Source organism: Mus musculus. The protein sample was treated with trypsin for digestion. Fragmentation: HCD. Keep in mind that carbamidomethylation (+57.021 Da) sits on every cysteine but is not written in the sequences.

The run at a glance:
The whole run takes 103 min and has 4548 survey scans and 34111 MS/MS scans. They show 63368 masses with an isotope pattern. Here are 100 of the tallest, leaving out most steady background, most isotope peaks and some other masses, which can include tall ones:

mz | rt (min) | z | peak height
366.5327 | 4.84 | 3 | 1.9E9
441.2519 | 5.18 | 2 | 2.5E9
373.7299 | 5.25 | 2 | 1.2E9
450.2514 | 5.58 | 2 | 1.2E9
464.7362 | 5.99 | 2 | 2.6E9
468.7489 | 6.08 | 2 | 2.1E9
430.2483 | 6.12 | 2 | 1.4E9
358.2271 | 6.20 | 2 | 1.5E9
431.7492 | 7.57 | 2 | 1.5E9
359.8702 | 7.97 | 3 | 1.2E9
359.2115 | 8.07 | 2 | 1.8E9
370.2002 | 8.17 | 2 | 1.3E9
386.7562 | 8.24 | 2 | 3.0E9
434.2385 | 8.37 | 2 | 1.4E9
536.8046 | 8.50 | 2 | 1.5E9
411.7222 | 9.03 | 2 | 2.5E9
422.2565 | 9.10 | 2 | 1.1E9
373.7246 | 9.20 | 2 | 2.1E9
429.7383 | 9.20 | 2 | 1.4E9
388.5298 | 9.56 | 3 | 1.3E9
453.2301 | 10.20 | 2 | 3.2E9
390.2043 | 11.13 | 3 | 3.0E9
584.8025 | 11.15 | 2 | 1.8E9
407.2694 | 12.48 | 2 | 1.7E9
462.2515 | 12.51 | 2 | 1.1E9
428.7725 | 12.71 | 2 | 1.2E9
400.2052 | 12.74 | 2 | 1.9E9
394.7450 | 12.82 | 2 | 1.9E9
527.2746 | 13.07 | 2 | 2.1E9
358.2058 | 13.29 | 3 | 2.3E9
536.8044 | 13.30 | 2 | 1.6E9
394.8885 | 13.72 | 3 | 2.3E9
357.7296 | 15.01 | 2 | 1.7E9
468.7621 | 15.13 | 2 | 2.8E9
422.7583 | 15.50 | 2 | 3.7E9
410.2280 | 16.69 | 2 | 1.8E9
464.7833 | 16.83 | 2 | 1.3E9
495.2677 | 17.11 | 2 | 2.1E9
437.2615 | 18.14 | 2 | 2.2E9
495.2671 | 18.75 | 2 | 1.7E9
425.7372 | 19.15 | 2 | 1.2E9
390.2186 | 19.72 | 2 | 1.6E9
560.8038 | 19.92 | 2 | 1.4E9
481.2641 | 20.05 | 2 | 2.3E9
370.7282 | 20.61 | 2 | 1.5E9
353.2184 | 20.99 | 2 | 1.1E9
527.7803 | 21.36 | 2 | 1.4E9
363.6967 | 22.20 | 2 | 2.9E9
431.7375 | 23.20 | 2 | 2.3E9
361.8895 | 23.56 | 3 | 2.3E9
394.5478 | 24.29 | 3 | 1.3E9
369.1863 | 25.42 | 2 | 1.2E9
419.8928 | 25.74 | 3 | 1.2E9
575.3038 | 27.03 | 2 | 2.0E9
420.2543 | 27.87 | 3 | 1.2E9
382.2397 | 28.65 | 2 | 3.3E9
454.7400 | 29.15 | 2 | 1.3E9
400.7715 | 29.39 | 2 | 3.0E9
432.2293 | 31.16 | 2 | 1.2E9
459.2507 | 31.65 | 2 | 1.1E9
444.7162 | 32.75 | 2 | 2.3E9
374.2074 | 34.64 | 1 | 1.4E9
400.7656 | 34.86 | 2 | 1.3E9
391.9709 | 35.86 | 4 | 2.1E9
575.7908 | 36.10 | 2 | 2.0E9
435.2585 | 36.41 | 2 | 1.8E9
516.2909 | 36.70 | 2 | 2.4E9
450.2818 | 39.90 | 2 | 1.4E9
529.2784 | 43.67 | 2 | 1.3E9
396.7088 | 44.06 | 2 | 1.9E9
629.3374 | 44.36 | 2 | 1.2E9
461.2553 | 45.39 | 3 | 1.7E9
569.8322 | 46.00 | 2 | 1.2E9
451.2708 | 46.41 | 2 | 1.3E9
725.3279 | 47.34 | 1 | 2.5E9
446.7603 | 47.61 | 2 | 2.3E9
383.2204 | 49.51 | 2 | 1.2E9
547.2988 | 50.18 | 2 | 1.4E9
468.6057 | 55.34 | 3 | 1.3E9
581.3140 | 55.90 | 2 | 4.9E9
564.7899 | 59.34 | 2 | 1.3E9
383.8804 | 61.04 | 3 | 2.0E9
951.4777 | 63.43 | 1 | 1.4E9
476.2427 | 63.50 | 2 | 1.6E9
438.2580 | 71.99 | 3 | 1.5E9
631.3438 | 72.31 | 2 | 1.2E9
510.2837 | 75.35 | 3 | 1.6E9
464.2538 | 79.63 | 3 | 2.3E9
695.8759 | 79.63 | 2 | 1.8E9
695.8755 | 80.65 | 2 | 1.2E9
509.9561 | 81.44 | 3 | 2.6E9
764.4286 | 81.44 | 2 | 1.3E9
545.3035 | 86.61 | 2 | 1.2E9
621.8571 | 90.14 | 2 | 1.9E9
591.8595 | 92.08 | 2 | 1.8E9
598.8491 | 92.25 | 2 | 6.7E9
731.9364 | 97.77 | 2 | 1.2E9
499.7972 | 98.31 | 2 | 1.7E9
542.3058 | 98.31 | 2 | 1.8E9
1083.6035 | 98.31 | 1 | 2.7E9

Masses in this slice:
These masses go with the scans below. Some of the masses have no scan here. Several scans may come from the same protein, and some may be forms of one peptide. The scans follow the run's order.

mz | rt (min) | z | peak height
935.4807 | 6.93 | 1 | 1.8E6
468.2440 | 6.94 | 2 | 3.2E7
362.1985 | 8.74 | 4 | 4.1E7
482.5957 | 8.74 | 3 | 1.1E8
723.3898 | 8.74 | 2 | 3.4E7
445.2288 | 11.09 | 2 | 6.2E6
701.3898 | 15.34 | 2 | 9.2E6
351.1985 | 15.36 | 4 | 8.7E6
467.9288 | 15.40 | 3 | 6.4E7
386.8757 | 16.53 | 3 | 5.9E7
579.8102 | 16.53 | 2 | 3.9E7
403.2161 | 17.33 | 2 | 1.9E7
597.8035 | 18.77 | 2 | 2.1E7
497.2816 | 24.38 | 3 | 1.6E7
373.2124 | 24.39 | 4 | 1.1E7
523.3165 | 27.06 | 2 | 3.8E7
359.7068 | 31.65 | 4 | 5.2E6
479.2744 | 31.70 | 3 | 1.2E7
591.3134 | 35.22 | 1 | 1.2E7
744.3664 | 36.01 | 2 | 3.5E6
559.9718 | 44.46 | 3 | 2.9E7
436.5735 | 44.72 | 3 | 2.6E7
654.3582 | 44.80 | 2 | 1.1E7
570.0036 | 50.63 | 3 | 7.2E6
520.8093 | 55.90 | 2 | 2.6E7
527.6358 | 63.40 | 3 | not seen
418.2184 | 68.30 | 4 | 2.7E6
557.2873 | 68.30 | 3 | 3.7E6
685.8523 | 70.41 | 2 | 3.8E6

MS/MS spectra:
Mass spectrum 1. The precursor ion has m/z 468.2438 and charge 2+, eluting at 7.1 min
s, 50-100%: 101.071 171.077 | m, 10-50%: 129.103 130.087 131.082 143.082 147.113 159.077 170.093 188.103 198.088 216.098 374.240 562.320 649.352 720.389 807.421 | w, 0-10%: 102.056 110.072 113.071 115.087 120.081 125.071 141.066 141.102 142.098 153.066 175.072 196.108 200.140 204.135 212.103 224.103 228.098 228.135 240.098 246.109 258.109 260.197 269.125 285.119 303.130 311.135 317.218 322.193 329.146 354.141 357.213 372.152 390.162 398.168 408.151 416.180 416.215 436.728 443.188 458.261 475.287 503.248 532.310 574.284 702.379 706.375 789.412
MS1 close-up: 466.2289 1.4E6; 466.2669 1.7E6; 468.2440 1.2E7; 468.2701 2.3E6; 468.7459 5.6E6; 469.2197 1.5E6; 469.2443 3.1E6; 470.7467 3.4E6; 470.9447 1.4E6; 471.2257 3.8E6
Leading candidate: QTGSSIGGTK
Probability correct: 99%
Alternative assignments: none
From: TBC1 domain family member 9B (Tbc1d9b, Q5SVR0)
Peak identities: 147.11 = y1 | 475.29 = y5 | 562.32 = y6 | 649.35 = y7 | 706.38 = y8 | 807.42 = y9 | 574.28 = b6 | 129.10 = y1-18 | 130.09 = y1-17 | 458.26 = y5-17 | 789.41 = y9-18 | 212.10 = b2-18 | 269.13 = b3-18 | 443.19 = b5-18 | 101.07 = a1 | 198.09 = internal-GGT-18 | 216.10 = internal-GGT | 228.10 = internal-TGS-18 | 228.14 = internal-IGG | 246.11 = internal-TGS

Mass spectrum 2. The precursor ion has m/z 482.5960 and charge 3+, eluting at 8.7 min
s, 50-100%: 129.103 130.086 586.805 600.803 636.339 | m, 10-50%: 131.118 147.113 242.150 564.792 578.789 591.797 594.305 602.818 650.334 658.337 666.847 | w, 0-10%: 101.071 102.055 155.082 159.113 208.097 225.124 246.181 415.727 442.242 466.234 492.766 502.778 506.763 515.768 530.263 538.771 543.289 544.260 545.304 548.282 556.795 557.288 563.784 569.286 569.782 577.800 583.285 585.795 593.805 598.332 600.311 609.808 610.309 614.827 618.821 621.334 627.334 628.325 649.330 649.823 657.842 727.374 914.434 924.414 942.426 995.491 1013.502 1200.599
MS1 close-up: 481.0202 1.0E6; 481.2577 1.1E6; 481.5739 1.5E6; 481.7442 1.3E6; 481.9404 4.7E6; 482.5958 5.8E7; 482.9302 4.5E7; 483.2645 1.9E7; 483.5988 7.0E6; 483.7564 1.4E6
Leading candidate: LQAERERETSVK
Probability correct: 99%
Alternative assignments: none
From: LIM domain only 7 (Lmo7, A0AAQ4VMW3)
Peak identities: 147.11 = y1 | 246.18 = y2 | 502.78 = y8^2 | 602.82 = y10^2 | 666.85 = y11^2 | 242.15 = b2 | 598.33 = b5 | 727.37 = b6 | 442.24 = b7^2 | 506.76 = b8^2 | 557.29 = b9^2 | 1200.60 = b10 | 600.80 = b10^2 | 650.33 = b11^2 | 129.10 = y1-18 | 130.09 = y1-17 | 594.31 = y10-17^2 | 657.84 = y11-18^2 | 658.34 = y11-17^2 | 225.12 = b2-17 | 995.49 = b8-17 | 548.28 = b9-18^2 | 591.80 = b10-18^2 | 101.07 = immonium Q | 102.06 = immonium E

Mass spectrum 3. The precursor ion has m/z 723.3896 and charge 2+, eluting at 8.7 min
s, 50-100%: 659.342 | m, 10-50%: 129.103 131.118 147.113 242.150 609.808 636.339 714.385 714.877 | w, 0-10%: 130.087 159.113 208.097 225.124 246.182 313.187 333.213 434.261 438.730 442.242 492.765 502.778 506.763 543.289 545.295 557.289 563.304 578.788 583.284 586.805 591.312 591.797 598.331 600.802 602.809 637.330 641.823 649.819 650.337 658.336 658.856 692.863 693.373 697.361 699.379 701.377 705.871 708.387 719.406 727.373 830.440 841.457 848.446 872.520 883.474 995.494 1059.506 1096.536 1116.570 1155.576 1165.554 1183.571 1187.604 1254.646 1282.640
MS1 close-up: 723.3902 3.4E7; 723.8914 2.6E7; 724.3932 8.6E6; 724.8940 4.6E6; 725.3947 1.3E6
Same neutral mass as scan 2, at another charge and at about the same time. Shared peaks include scan 2's b7^2, b8^2, b9^2, b10^2, b11^2, y1, y2 and y8^2.
Leading candidate: LQAERERETSVK
Probability correct: 99%
Alternative assignments: none
From: LIM domain only 7 (Lmo7, A0AAQ4VMW3)
Peak identities: 147.11 = y1 | 246.18 = y2 | 333.21 = y3 | 434.26 = y4 | 563.30 = y5 | 719.41 = y6 | 848.45 = y7 | 502.78 = y8^2 | 242.15 = b2 | 313.19 = b3 | 598.33 = b5 | 727.37 = b6 | 883.47 = b7 | 442.24 = b7^2 | 506.76 = b8^2 | 557.29 = b9^2 | 600.80 = b10^2 | 650.34 = b11^2 | 129.10 = y1-18 | 130.09 = y1-17 | 545.30 = y5-18 | 830.44 = y7-18 | 1116.57 = y9-17 | 1187.60 = y10-17 | 658.34 = y11-17^2 | 225.12 = b2-17 | 995.49 = b8-17 | 1096.54 = b9-17 | 1183.57 = b10-17 | 591.80 = b10-18^2 | 1282.64 = b11-17 | 641.82 = b11-17^2 | 699.38 = a6 | 714.39 = precursor-18^2 | 714.88 = precursor-17^2

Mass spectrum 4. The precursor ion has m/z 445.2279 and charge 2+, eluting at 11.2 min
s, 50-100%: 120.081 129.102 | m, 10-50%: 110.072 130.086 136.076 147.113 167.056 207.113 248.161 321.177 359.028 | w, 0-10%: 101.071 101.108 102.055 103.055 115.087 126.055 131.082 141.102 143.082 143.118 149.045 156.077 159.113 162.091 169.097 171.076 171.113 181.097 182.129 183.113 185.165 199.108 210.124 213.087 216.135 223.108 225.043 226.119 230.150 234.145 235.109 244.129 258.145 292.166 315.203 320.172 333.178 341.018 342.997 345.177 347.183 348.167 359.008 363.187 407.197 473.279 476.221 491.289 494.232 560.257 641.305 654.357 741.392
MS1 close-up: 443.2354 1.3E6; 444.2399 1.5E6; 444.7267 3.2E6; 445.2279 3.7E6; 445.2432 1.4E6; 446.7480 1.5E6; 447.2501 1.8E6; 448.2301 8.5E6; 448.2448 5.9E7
Leading candidate: FSYKDTK isolated at M+1
Probability correct: 99%
Alternative assignments: none
From: LIM domain only 7 (Lmo7, A0AAQ4VMW3)
Peak identities: 147.11 = y1 | 248.16 = y2 | 363.19 = y3 | 491.29 = y4 | 654.36 = y5 | 741.39 = y6 | 235.11 = b2 | 641.31 = b5 | 129.10 = y1-18 | 130.09 = y1-17 | 230.15 = y2-18 | 345.18 = y3-18 | 473.28 = y4-18 | 207.11 = a2 | 407.20 = internal-YKD | 494.23 = internal-SYKD | 101.11 = immonium K | 120.08 = immonium F | 136.08 = immonium Y

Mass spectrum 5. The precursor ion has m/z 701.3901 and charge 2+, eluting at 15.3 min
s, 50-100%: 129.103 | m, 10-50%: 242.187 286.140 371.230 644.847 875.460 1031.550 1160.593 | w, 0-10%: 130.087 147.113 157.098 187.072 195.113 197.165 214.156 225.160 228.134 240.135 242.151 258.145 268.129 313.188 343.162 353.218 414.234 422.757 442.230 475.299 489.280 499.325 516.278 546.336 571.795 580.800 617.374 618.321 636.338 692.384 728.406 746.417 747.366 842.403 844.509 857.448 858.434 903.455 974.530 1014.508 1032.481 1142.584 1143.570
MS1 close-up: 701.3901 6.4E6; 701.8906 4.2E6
Leading candidate: IKEGVEEAARTAK
Probability correct: 99%
Alternative assignments: none
From: Mitochondrial import inner membrane translocase subunit TIM44 (Timm44, O35857)
Peak identities: 147.11 = y1 | 475.30 = y4 | 546.34 = y5 | 617.37 = y6 | 746.42 = y7 | 875.46 = y8 | 974.53 = y9 | 1031.55 = y10 | 516.28 = y10^2 | 1160.59 = y11 | 580.80 = y11^2 | 644.85 = y12^2 | 242.19 = b2 | 371.23 = b3 | 129.10 = y1-18 | 130.09 = y1-17 | 728.41 = y7-18 | 857.45 = y8-18 | 858.43 = y8-17 | 1142.58 = y11-18 | 1143.57 = y11-17 | 571.80 = y11-18^2 | 636.34 = y12-17^2 | 225.16 = b2-17 | 353.22 = b3-18 | 692.38 = precursor-18^2 | 157.10 = internal-GV | 187.07 = internal-EG | 240.14 = internal-KE-18 | 258.15 = internal-KE | 268.13 = internal-EGV-18 | 286.14 = internal-EGV | 414.23 = internal-KEGV

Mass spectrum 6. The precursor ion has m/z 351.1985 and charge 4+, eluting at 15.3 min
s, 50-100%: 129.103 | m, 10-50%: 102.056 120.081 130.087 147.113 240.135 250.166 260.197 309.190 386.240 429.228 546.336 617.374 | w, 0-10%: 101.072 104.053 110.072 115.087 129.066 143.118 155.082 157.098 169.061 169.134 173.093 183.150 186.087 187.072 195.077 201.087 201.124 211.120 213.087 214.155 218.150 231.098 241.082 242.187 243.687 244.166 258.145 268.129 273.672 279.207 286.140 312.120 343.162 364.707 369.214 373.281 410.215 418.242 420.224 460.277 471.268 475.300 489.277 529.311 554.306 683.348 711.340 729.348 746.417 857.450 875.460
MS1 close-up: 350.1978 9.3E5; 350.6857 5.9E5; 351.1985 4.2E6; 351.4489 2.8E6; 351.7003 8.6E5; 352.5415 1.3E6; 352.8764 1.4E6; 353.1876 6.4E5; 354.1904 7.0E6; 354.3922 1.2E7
Same neutral mass as scan 5, at another charge and at about the same time. The peaks in common include scan 5's b2, y1, y4, y5, y6, y7 and y8.
Leading candidate: IKEGVEEAARTAK
Probability correct: 99%
Alternative assignments: none
From: Mitochondrial import inner membrane translocase subunit TIM44 (Timm44, O35857)
Peak identities: 147.11 = y1 | 218.15 = y2 | 475.30 = y4 | 546.34 = y5 | 273.67 = y5^2 | 617.37 = y6 | 309.19 = y6^2 | 746.42 = y7 | 875.46 = y8 | 242.19 = b2 | 129.10 = y1-18 | 130.09 = y1-17 | 201.12 = y2-17 | 529.31 = y5-17 | 364.71 = y7-18^2 | 857.45 = y8-18 | 429.23 = y8-18^2 | 268.13 = internal-EGV-18 | 286.14 = internal-EGV | 102.06 = immonium E

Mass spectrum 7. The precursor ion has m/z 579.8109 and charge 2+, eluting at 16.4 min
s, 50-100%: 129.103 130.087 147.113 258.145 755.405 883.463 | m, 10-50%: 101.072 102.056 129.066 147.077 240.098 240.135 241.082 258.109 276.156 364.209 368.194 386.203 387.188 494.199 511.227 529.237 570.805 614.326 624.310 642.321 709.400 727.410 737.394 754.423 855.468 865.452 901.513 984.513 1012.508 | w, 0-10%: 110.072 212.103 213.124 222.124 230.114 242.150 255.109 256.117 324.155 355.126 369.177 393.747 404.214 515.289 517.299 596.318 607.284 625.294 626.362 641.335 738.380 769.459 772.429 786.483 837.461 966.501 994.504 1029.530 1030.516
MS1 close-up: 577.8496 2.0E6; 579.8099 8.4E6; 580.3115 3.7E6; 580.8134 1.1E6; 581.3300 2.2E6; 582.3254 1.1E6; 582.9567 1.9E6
Leading candidate: EQDRLLQEK
Probability correct: 99%
Alternative assignments: none
From: LIM domain only 7 (Lmo7, A0AAQ4VMW3)
Peak identities: 147.11 = y1 | 276.16 = y2 | 404.21 = y3 | 517.30 = y4 | 786.48 = y6 | 393.75 = y6^2 | 901.51 = y7 | 515.29 = y8^2 | 258.11 = b2 | 529.24 = b4 | 642.32 = b5 | 755.41 = b6 | 883.46 = b7 | 1012.51 = b8 | 129.10 = y1-18 | 130.09 = y1-17 | 258.15 = y2-18 | 386.20 = y3-18 | 387.19 = y3-17 | 769.46 = y6-17 | 240.10 = b2-18 | 241.08 = b2-17 | 355.13 = b3-18 | 511.23 = b4-18 | 256.12 = b4-18^2 | 624.31 = b5-18 | 625.29 = b5-17 | 737.39 = b6-18 | 738.38 = b6-17 | 865.45 = b7-18 | 994.50 = b8-18 | 102.06 = a1 | 230.11 = a2 | 614.33 = a5 | 727.41 = a6 | 855.47 = a7 | 984.51 = a8 | 570.81 = precursor-18^2 | 242.15 = internal-LQ | 101.07 = immonium Q

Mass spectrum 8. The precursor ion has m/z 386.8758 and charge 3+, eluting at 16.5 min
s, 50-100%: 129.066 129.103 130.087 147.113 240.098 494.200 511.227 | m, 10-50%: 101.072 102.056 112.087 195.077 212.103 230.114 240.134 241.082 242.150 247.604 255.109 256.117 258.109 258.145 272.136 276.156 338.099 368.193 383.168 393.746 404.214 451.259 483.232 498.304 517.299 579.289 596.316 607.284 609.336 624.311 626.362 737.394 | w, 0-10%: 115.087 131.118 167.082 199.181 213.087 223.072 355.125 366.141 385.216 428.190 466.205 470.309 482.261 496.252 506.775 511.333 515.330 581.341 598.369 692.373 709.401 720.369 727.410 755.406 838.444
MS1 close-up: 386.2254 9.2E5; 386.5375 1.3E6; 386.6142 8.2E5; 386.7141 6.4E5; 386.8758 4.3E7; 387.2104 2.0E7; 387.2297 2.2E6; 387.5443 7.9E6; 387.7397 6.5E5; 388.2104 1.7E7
The same neutral mass as scan 7, in a different charge state and at about the same time. The peaks in common include scan 7's b2, b6, y1, y2, y3, y4 and y6^2.
Leading candidate: EQDRLLQEK
Probability correct: 99%
Alternative assignments: none
From: LIM domain only 7 (Lmo7, A0AAQ4VMW3)
Peak identities: 147.11 = y1 | 276.16 = y2 | 404.21 = y3 | 517.30 = y4 | 393.75 = y6^2 | 451.26 = y7^2 | 258.11 = b2 | 755.41 = b6 | 129.10 = y1-18 | 130.09 = y1-17 | 258.15 = y2-18 | 506.78 = y8-17^2 | 240.10 = b2-18 | 241.08 = b2-17 | 355.13 = b3-18 | 511.23 = b4-18 | 256.12 = b4-18^2 | 624.31 = b5-18 | 737.39 = b6-18 | 102.06 = a1 | 230.11 = a2 | 727.41 = a6 | 242.15 = internal-LQ | 272.14 = internal-DR | 498.30 = internal-DRLL | 511.33 = internal-RLLQ | 101.07 = immonium Q | 112.09 = immonium R-17

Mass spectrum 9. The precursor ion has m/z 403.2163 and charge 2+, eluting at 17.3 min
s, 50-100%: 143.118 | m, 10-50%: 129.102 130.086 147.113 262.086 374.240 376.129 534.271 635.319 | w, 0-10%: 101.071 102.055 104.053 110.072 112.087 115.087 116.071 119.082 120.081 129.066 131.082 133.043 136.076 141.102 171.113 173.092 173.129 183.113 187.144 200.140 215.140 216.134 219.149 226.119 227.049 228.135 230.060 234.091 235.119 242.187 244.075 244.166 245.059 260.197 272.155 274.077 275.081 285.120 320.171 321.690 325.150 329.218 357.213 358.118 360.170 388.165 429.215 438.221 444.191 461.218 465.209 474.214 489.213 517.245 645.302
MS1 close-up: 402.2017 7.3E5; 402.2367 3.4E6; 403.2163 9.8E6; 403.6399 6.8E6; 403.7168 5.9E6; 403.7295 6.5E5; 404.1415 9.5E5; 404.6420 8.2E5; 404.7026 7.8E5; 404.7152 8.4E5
Leading candidate: GITCNIK
Probability correct: 99%
Alternative assignments: none
From: ATP-binding cassette sub-family C member 2 (Abcc2, Q8VI47)
Peak identities: 147.11 = y1 | 260.20 = y2 | 374.24 = y3 | 534.27 = y4 | 635.32 = y5 | 171.11 = b2 | 129.10 = y1-18 | 130.09 = y1-17 | 242.19 = y2-18 | 357.21 = y3-17 | 517.25 = y4-17 | 143.12 = a2 | 244.17 = a3 | 187.14 = internal-IT-28 | 200.14 = internal-NI-28 | 215.14 = internal-IT | 228.14 = internal-NI | 234.09 = internal-TC-28 | 244.08 = internal-TC-18 | 262.09 = internal-TC | 275.08 = internal-CN | 358.12 = internal-TCN-18 | 376.13 = internal-TCN | 388.17 = internal-CNI | 489.21 = internal-ITCN | 133.04 = immonium C(cam)

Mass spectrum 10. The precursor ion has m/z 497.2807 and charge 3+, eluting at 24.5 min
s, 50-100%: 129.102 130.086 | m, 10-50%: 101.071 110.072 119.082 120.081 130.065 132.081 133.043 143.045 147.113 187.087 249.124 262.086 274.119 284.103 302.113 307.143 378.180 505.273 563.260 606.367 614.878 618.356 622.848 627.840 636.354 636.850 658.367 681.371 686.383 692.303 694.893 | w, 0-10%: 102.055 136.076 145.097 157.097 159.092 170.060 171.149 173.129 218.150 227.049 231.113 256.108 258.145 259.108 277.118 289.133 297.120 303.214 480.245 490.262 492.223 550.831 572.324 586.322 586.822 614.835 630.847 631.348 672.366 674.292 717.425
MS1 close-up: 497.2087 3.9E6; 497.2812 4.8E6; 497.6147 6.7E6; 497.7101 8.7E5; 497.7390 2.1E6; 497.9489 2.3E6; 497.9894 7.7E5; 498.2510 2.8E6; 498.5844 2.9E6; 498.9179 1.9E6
Leading candidate: TCNSARIRVLTAK
Probability correct: 99%
Alternative assignments: none
From: Lipoma-preferred partner homolog (Lpp, Q8BFW7)
Peak identities: 147.11 = y1 | 218.15 = y2 | 614.88 = y11^2 | 694.89 = y12^2 | 262.09 = b2 | 480.25 = b8^2 | 586.32 = b10^2 | 636.85 = b11^2 | 672.37 = b12^2 | 129.10 = y1-18 | 130.09 = y1-17 | 606.37 = y11-17^2 | 686.38 = y12-17^2 | 627.84 = b11-18^2 | 133.04 = immonium C(cam) | 586.82 = b10^2 13C

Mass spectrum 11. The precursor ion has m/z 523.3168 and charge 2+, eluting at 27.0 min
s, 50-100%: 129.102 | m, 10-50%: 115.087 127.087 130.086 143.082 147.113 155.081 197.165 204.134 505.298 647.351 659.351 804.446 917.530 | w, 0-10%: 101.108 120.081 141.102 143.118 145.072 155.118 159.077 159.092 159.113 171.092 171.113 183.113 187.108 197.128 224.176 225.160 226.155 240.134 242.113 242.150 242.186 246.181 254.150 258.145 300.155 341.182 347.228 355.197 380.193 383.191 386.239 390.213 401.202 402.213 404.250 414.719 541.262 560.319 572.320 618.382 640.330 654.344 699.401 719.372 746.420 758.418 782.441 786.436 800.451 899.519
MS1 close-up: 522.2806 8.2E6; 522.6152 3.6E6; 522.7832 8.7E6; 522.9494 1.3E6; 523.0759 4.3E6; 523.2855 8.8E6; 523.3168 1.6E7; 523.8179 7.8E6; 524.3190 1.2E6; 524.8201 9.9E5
Leading candidate: KLGELTGTVK
Probability correct: 99%
Alternative assignments: none
From: Mitochondrial import inner membrane translocase subunit TIM44 (Timm44, O35857)
Peak identities: 147.11 = y1 | 246.18 = y2 | 347.23 = y3 | 404.25 = y4 | 505.30 = y5 | 618.38 = y6 | 804.45 = y8 | 917.53 = y9 | 242.19 = b2 | 699.40 = b7 | 800.45 = b8 | 899.52 = b9 | 129.10 = y1-18 | 130.09 = y1-17 | 386.24 = y4-18 | 786.44 = y8-18 | 224.18 = b2-18 | 225.16 = b2-17 | 782.44 = b8-18 | 101.11 = a1 | 240.13 = internal-GTV-18 | 258.15 = internal-GTV | 300.16 = internal-LGE | 401.20 = internal-GELT

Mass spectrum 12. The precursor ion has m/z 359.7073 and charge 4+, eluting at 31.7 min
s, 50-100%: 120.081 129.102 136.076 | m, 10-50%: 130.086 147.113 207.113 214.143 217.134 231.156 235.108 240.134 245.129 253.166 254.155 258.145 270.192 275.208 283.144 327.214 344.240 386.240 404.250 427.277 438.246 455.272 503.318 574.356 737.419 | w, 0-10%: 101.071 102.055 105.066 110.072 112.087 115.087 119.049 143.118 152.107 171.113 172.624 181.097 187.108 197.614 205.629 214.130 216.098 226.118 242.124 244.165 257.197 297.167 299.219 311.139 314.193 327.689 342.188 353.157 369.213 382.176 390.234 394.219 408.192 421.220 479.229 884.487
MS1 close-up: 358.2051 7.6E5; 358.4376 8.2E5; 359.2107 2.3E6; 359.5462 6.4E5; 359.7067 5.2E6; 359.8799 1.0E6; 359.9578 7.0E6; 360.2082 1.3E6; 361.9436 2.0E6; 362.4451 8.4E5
Leading candidate: LRGQPFYAVEKK
Probability correct: 99%
Alternative assignments: none
From: Lipoma-preferred partner homolog (Lpp, Q8BFW7)
Peak identities: 147.11 = y1 | 275.21 = y2 | 404.25 = y3 | 503.32 = y4 | 574.36 = y5 | 737.42 = y6 | 369.21 = y6^2 | 884.49 = y7 | 270.19 = b2 | 327.21 = b3 | 455.27 = b4 | 129.10 = y1-18 | 130.09 = y1-17 | 257.20 = y2-18 | 386.24 = y3-18 | 253.17 = b2-17 | 438.25 = b4-17 | 299.22 = a3 | 427.28 = a4 | 143.12 = internal-AV-28 | 171.11 = internal-AV | 207.11 = internal-YA-28 | 214.13 = internal-RG | 217.13 = internal-PF-28 | 226.12 = internal-QP | 235.11 = internal-YA | 240.13 = internal-EK-18 | 245.13 = internal-PF | 258.15 = internal-EK | 283.14 = internal-FY-28 | 311.14 = internal-FY | 342.19 = internal-RGQ | 382.18 = internal-FYA | 408.19 = internal-PFY | 479.23 = internal-PFYA | 101.07 = immonium Q | 102.06 = immonium E | 112.09 = immonium R-17 | 120.08 = immonium F | 136.08 = immonium Y

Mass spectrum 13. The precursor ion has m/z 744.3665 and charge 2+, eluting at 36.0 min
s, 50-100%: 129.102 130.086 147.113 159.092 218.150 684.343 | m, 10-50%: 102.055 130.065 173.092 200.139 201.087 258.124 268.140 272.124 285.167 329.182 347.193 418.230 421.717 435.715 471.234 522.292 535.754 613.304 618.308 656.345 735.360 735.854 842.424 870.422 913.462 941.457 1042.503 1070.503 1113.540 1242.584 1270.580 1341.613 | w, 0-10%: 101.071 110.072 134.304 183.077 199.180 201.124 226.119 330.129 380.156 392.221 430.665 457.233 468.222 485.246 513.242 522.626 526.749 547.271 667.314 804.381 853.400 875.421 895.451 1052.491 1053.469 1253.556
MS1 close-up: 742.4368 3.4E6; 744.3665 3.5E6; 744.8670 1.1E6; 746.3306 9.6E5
Leading candidate: QREAQAWAEAEAK
Probability correct: 99%
Alternative assignments: none
From: LIM domain only 7 (Lmo7, A0AAQ4VMW3)
Peak identities: 147.11 = y1 | 218.15 = y2 | 347.19 = y3 | 418.23 = y4 | 547.27 = y5 | 618.31 = y6 | 804.38 = y7 | 875.42 = y8 | 285.17 = b2 | 485.25 = b4 | 613.30 = b5 | 684.34 = b6 | 870.42 = b7 | 435.72 = b7^2 | 941.46 = b8 | 471.23 = b8^2 | 1070.50 = b9 | 535.75 = b9^2 | 1270.58 = b11 | 1341.61 = b12 | 129.10 = y1-18 | 130.09 = y1-17 | 200.14 = y2-18 | 201.12 = y2-17 | 329.18 = y3-18 | 268.14 = b2-17 | 468.22 = b4-17 | 667.31 = b6-17 | 853.40 = b7-17 | 1052.49 = b9-18 | 1053.47 = b9-17 | 526.75 = b9-18^2 | 1253.56 = b11-17 | 101.07 = a1 | 656.35 = a6 | 842.42 = a7 | 913.46 = a8 | 1042.50 = a9 | 1242.58 = a11 | 735.36 = precursor-18^2 | 735.85 = precursor-17^2 | 173.09 = internal-EA-28 | 183.08 = internal-EA-18 | 201.09 = internal-EA | 258.12 = internal-AW | 272.12 = internal-AEA | 330.13 = internal-EAE | 102.06 = immonium E | 159.09 = immonium W

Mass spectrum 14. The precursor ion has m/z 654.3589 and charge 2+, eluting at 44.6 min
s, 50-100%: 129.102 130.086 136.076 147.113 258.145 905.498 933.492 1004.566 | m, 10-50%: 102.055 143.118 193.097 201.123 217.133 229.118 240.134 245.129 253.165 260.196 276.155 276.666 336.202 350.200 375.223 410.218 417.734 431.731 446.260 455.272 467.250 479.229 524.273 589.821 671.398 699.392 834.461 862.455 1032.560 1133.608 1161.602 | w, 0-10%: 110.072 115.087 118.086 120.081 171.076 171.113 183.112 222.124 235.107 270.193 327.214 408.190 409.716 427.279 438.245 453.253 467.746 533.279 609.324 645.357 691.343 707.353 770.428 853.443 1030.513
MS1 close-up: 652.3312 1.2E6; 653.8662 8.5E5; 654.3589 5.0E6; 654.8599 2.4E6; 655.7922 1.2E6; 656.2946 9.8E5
Compared with scan 12, the neutral mass is about 128.10 Da lighter. Recurring here: that scan's b2, b3, b4 and y1. Moved by the same mass: that scan's y3 to 276.16 (y2 here), y4 to 375.22 (y3 here), y5 to 446.26 (y4 here), y6 to 609.32 (y5 here).
Leading candidate: LRGQPFYAVEK
Probability correct: 99%
Alternative assignments: none
From: Lipoma-preferred partner homolog (Lpp, Q8BFW7)
Peak identities: 147.11 = y1 | 276.16 = y2 | 375.22 = y3 | 446.26 = y4 | 609.32 = y5 | 853.44 = y7 | 270.19 = b2 | 327.21 = b3 | 455.27 = b4 | 276.67 = b5^2 | 699.39 = b6 | 350.20 = b6^2 | 862.46 = b7 | 431.73 = b7^2 | 933.49 = b8 | 467.25 = b8^2 | 1032.56 = b9 | 1161.60 = b10 | 129.10 = y1-18 | 130.09 = y1-17 | 258.15 = y2-18 | 253.17 = b2-17 | 438.25 = b4-17 | 427.28 = a4 | 671.40 = a6 | 834.46 = a7 | 905.50 = a8 | 1004.57 = a9 | 1133.61 = a10 | 645.36 = precursor-18^2 | 143.12 = internal-AV-28 | 171.11 = internal-AV | 201.12 = internal-VE-28 | 217.13 = internal-PF-28 | 229.12 = internal-VE | 235.11 = internal-YA | 245.13 = internal-PF | 408.19 = internal-PFY | 479.23 = internal-PFYA | 102.06 = immonium E | 120.08 = immonium F | 136.08 = immonium Y

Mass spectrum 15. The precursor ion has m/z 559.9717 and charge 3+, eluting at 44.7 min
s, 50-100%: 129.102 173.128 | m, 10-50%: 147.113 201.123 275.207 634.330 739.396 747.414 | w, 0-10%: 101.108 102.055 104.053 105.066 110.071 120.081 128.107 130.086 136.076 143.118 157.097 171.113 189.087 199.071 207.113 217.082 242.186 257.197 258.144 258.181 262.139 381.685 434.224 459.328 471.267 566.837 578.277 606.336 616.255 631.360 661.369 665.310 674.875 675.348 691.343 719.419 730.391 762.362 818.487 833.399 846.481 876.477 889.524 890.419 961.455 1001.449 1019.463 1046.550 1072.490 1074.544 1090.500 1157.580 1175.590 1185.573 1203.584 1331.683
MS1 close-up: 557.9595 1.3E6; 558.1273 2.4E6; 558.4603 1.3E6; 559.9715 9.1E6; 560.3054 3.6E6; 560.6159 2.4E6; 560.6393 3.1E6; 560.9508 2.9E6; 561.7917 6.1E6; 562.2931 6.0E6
Leading candidate: SIESETVRTSEAIKK
Probability correct: 99%
Alternative assignments: none
From: Mitochondrial import inner membrane translocase subunit TIM44 (Timm44, O35857)
Peak identities: 147.11 = y1 | 275.21 = y2 | 459.33 = y4 | 566.84 = y10^2 | 631.36 = y11^2 | 674.88 = y12^2 | 739.40 = y13^2 | 201.12 = b2 | 129.10 = y1-18 | 130.09 = y1-17 | 257.20 = y2-18 | 258.18 = y2-17 | 730.39 = y13-18^2 | 173.13 = a2 | 189.09 = internal-TS | 199.07 = internal-ES-18 | 217.08 = internal-ES | 242.19 = internal-IK | 101.11 = immonium K | 102.06 = immonium E

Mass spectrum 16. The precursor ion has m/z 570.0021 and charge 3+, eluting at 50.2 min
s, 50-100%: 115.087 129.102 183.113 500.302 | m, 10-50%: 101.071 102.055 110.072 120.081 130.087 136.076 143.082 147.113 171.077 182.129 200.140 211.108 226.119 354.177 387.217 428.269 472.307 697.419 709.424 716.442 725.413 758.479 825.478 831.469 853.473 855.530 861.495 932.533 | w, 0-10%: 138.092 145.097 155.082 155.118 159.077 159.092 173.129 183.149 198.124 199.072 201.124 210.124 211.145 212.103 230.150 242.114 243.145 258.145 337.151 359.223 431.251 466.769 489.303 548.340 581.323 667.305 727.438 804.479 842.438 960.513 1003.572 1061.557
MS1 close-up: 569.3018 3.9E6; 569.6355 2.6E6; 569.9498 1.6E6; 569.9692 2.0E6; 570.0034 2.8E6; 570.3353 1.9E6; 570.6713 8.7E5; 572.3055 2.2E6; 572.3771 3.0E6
Leading candidate: RMVIPQQPPLTATKK
Probability correct: 99%
Alternative assignments: none
From: Lipoma-preferred partner homolog (Lpp, Q8BFW7)
Peak identities: 147.11 = y1 | 548.34 = y5 | 758.48 = y7 | 855.53 = y8 | 428.27 = y8^2 | 387.22 = b3 | 500.30 = b4 | 725.41 = b6 | 853.47 = b7 | 129.10 = y1-18 | 130.09 = y1-17 | 359.22 = a3 | 472.31 = a4 | 697.42 = a6 | 825.48 = a7 | 354.18 = internal-PQQ | 101.07 = immonium Q
Further peaks fit a co-eluting peptide: QVESTASAAGPSRFGLK/3 at m/z 569.30, with 804.48 = y7 | 861.50 = y8 | 932.53 = y9 | 1003.57 = y10

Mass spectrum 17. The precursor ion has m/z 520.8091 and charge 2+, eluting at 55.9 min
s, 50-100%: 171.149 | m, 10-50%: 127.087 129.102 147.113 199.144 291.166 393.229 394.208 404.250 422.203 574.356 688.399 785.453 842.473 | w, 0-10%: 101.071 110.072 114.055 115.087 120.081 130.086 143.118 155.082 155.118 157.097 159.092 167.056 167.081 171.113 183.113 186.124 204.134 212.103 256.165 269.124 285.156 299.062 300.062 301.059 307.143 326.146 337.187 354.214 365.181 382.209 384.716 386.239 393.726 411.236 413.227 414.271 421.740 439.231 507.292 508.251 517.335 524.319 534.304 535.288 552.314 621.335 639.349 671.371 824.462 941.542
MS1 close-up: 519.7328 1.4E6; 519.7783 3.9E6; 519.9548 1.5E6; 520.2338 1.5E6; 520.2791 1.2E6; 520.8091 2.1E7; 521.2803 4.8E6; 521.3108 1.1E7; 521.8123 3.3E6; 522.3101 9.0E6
Leading candidate: VVGPNGLLSGK
Probability correct: 99%
Alternative assignments: none
From: ATP-binding cassette sub-family C member 2 (Abcc2, Q8VI47)
Peak identities: 147.11 = y1 | 204.13 = y2 | 291.17 = y3 | 404.25 = y4 | 517.34 = y5 | 574.36 = y6 | 688.40 = y7 | 785.45 = y8 | 393.23 = y8^2 | 842.47 = y9 | 421.74 = y9^2 | 941.54 = y10 | 199.14 = b2 | 256.17 = b3 | 129.10 = y1-18 | 130.09 = y1-17 | 186.12 = y2-18 | 386.24 = y4-18 | 671.37 = y7-17 | 384.72 = y8-17^2 | 824.46 = y9-18 | 413.23 = y9-17^2 | 171.15 = a2 | 127.09 = internal-GP-28 | 143.12 = internal-GL-28 | 155.08 = internal-GP | 157.10 = internal-VG | 171.11 = internal-GL | 212.10 = internal-PN | 269.12 = internal-GPN | 285.16 = internal-NGL | 326.15 = internal-GPNG | 382.21 = internal-PNGL

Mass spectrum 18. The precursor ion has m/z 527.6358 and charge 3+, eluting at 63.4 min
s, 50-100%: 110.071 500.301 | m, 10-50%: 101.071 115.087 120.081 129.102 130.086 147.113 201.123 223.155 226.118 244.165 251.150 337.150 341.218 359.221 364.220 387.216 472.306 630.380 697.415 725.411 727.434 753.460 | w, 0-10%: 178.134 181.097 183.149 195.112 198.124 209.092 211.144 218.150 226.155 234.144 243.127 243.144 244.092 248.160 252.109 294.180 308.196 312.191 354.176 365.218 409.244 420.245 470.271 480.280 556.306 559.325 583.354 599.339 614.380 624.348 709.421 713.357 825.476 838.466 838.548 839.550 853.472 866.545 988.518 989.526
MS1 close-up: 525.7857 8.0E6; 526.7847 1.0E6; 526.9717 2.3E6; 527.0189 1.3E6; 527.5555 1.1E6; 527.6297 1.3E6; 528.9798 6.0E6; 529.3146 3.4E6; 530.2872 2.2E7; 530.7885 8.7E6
Leading candidate: RMVIPQQPPLTATK isolated at M+1
Probability correct: 90%
Alternative assignments: none
From: Lipoma-preferred partner homolog (Lpp, Q8BFW7)
Peak identities: 147.11 = y1 | 248.16 = y2 | 420.25 = y4 | 630.38 = y6 | 727.43 = y7 | 364.22 = y7^2 | 387.22 = b3 | 500.30 = b4 | 725.41 = b6 | 853.47 = b7 | 129.10 = y1-18 | 130.09 = y1-17 | 709.42 = y7-18 | 838.47 = y8-17 | 359.22 = a3 | 472.31 = a4 | 697.42 = a6 | 825.48 = a7 | 294.18 = internal-PLT-18 | 308.20 = internal-PPL | 312.19 = internal-PLT | 354.18 = internal-PQQ | 409.24 = internal-PPLT | 480.28 = internal-PPLTA | 101.07 = immonium Q

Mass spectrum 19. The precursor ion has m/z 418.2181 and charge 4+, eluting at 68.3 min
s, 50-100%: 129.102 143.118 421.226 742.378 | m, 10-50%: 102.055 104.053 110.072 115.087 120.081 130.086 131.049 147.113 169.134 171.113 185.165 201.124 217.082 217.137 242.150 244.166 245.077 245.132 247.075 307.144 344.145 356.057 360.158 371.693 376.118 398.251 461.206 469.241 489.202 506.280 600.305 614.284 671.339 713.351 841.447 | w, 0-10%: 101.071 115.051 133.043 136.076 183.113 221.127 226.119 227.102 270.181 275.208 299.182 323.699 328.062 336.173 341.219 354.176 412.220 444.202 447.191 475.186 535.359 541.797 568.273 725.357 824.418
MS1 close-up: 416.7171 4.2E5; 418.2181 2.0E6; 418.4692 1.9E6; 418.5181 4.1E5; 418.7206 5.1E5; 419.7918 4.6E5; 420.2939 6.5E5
Leading candidate: LMDEVAGIVAARHCK
Probability correct: 99%
Alternative assignments: none
From: Cytosolic acyl coenzyme A thioester hydrolase (Acot7, Q91V12)
Peak identities: 147.11 = y1 | 307.14 = y2 | 444.20 = y3 | 600.31 = y4 | 671.34 = y5 | 336.17 = y5^2 | 742.38 = y6 | 371.69 = y6^2 | 841.45 = y7 | 421.23 = y7^2 | 506.28 = y9^2 | 541.80 = y10^2 | 245.13 = b2 | 360.16 = b3 | 489.20 = b4 | 129.10 = y1-18 | 130.09 = y1-17 | 725.36 = y6-17 | 824.42 = y7-17 | 217.14 = a2 | 461.21 = a4 | 143.12 = internal-VA-28 | 171.11 = internal-VA | 217.08 = internal-DE-28 | 242.15 = internal-AGI | 245.08 = internal-DE | 247.08 = internal-MD | 270.18 = internal-GIV | 299.18 = internal-AAR | 341.22 = internal-VAGI | 344.15 = internal-DEV | 376.12 = internal-MDE | 398.25 = internal-VAAR | 475.19 = internal-MDEV | 102.06 = immonium E | 104.05 = immonium M | 110.07 = immonium H | 133.04 = immonium C(cam)

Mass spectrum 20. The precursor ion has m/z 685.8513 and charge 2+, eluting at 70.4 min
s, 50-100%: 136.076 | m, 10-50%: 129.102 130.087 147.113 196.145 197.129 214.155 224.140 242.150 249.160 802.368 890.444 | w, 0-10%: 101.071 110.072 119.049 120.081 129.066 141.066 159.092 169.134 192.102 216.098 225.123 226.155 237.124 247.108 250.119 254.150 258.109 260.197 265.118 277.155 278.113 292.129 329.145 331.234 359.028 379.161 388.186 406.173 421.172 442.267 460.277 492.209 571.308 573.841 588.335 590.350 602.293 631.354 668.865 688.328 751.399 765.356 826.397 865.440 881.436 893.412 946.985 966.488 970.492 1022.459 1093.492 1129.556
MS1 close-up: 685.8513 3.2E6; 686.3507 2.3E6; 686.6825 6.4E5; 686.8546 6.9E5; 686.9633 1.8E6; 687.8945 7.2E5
Leading candidate: QLYTNYQEALK
Probability correct: 99%
Alternative assignments: none
From: Ras association (RalGDS/AF-6) and pleckstrin homology domains 1 (Raph1, F2Z3U3)
Peak identities: 147.11 = y1 | 260.20 = y2 | 331.23 = y3 | 460.28 = y4 | 588.34 = y5 | 751.40 = y6 | 865.44 = y7 | 966.49 = y8 | 1129.56 = y9 | 242.15 = b2 | 129.10 = y1-18 | 130.09 = y1-17 | 442.27 = y4-18 | 571.31 = y5-17 | 224.14 = b2-18 | 225.12 = b2-17 | 388.19 = b3-17 | 602.29 = b5-18 | 765.36 = b6-18 | 893.41 = b7-18 | 1022.46 = b8-18 | 1093.49 = b9-18 | 101.07 = a1 | 214.16 = a2 | 216.10 = internal-TN | 237.12 = internal-YT-28 | 247.11 = internal-YT-18 | 249.16 = internal-LY-28 | 250.12 = internal-NY-28 | 258.11 = internal-QE | 265.12 = internal-YT | 277.16 = internal-LY | 278.11 = internal-NY | 292.13 = internal-YQ | 329.15 = internal-QEA | 379.16 = internal-YTN | 406.17 = internal-NYQ | 421.17 = internal-YQE | 492.21 = internal-YQEA | 136.08 = immonium Y

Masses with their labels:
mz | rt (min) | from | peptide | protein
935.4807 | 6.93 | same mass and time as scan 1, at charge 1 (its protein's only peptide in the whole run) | QTGSSIGGTK | Tbc1d9b (rests on one peptide)
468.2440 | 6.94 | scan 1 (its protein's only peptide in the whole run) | QTGSSIGGTK | Tbc1d9b (rests on one peptide)
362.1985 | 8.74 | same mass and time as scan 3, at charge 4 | LQAERERETSVK | Lmo7
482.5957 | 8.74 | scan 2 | LQAERERETSVK | Lmo7
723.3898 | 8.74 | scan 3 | LQAERERETSVK | Lmo7
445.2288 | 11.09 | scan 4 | FSYKDTK isolated at M+1 | Lmo7
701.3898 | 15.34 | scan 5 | IKEGVEEAARTAK | Timm44
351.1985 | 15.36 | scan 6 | IKEGVEEAARTAK | Timm44
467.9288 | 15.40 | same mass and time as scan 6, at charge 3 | IKEGVEEAARTAK | Timm44
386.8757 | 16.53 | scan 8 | EQDRLLQEK | Lmo7
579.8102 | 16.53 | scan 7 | EQDRLLQEK | Lmo7
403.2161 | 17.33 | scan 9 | GITCNIK | Abcc2
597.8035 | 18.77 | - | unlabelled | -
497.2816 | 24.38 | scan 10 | TCNSARIRVLTAK | Lpp
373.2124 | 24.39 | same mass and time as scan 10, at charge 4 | TCNSARIRVLTAK | Lpp
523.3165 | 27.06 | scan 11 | KLGELTGTVK | Timm44
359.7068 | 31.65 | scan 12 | LRGQPFYAVEKK | Lpp
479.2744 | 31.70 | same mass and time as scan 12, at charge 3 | LRGQPFYAVEKK | Lpp
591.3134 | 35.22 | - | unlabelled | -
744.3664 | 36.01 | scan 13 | QREAQAWAEAEAK | Lmo7
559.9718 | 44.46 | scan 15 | SIESETVRTSEAIKK | Timm44
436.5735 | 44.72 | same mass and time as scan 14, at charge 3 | LRGQPFYAVEK | Lpp
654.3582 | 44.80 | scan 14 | LRGQPFYAVEK | Lpp
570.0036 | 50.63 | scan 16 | RMVIPQQPPLTATKK | Lpp
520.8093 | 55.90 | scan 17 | VVGPNGLLSGK | Abcc2
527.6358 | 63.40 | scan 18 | RMVIPQQPPLTATK isolated at M+1 | Lpp
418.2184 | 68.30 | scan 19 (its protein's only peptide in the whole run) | LMDEVAGIVAARHCK | Acot7 (rests on one peptide)
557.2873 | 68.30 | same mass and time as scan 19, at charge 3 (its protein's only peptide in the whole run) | LMDEVAGIVAARHCK | Acot7 (rests on one peptide)
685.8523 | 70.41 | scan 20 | QLYTNYQEALK | Raph1

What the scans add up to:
- Scans 2, 3, 4, 7, 8 and 13: 4 peptides of LIM domain only 7 (Lmo7, A0AAQ4VMW3). These scans cover residues 1090-1096, 1248-1256, 1368-1380 and 1416-1427 of its 1713 residues.
- Scans 5, 6, 11 and 15: 3 peptides of Mitochondrial import inner membrane translocase subunit TIM44 (Timm44, O35857). These scans cover residues 106-130 and 145-157 of its 452 residues.
- Scans 9 and 17: 2 peptides of ATP-binding cassette sub-family C member 2 (Abcc2, Q8VI47). These scans cover residues 801-811 and 1317-1323 of its 1543 residues.
- Scans 10, 12, 14, 16 and 18: 5 peptides of Lipoma-preferred partner homolog (Lpp, Q8BFW7). These scans cover residues 164-178, 452-463 and 596-608 of its 613 residues.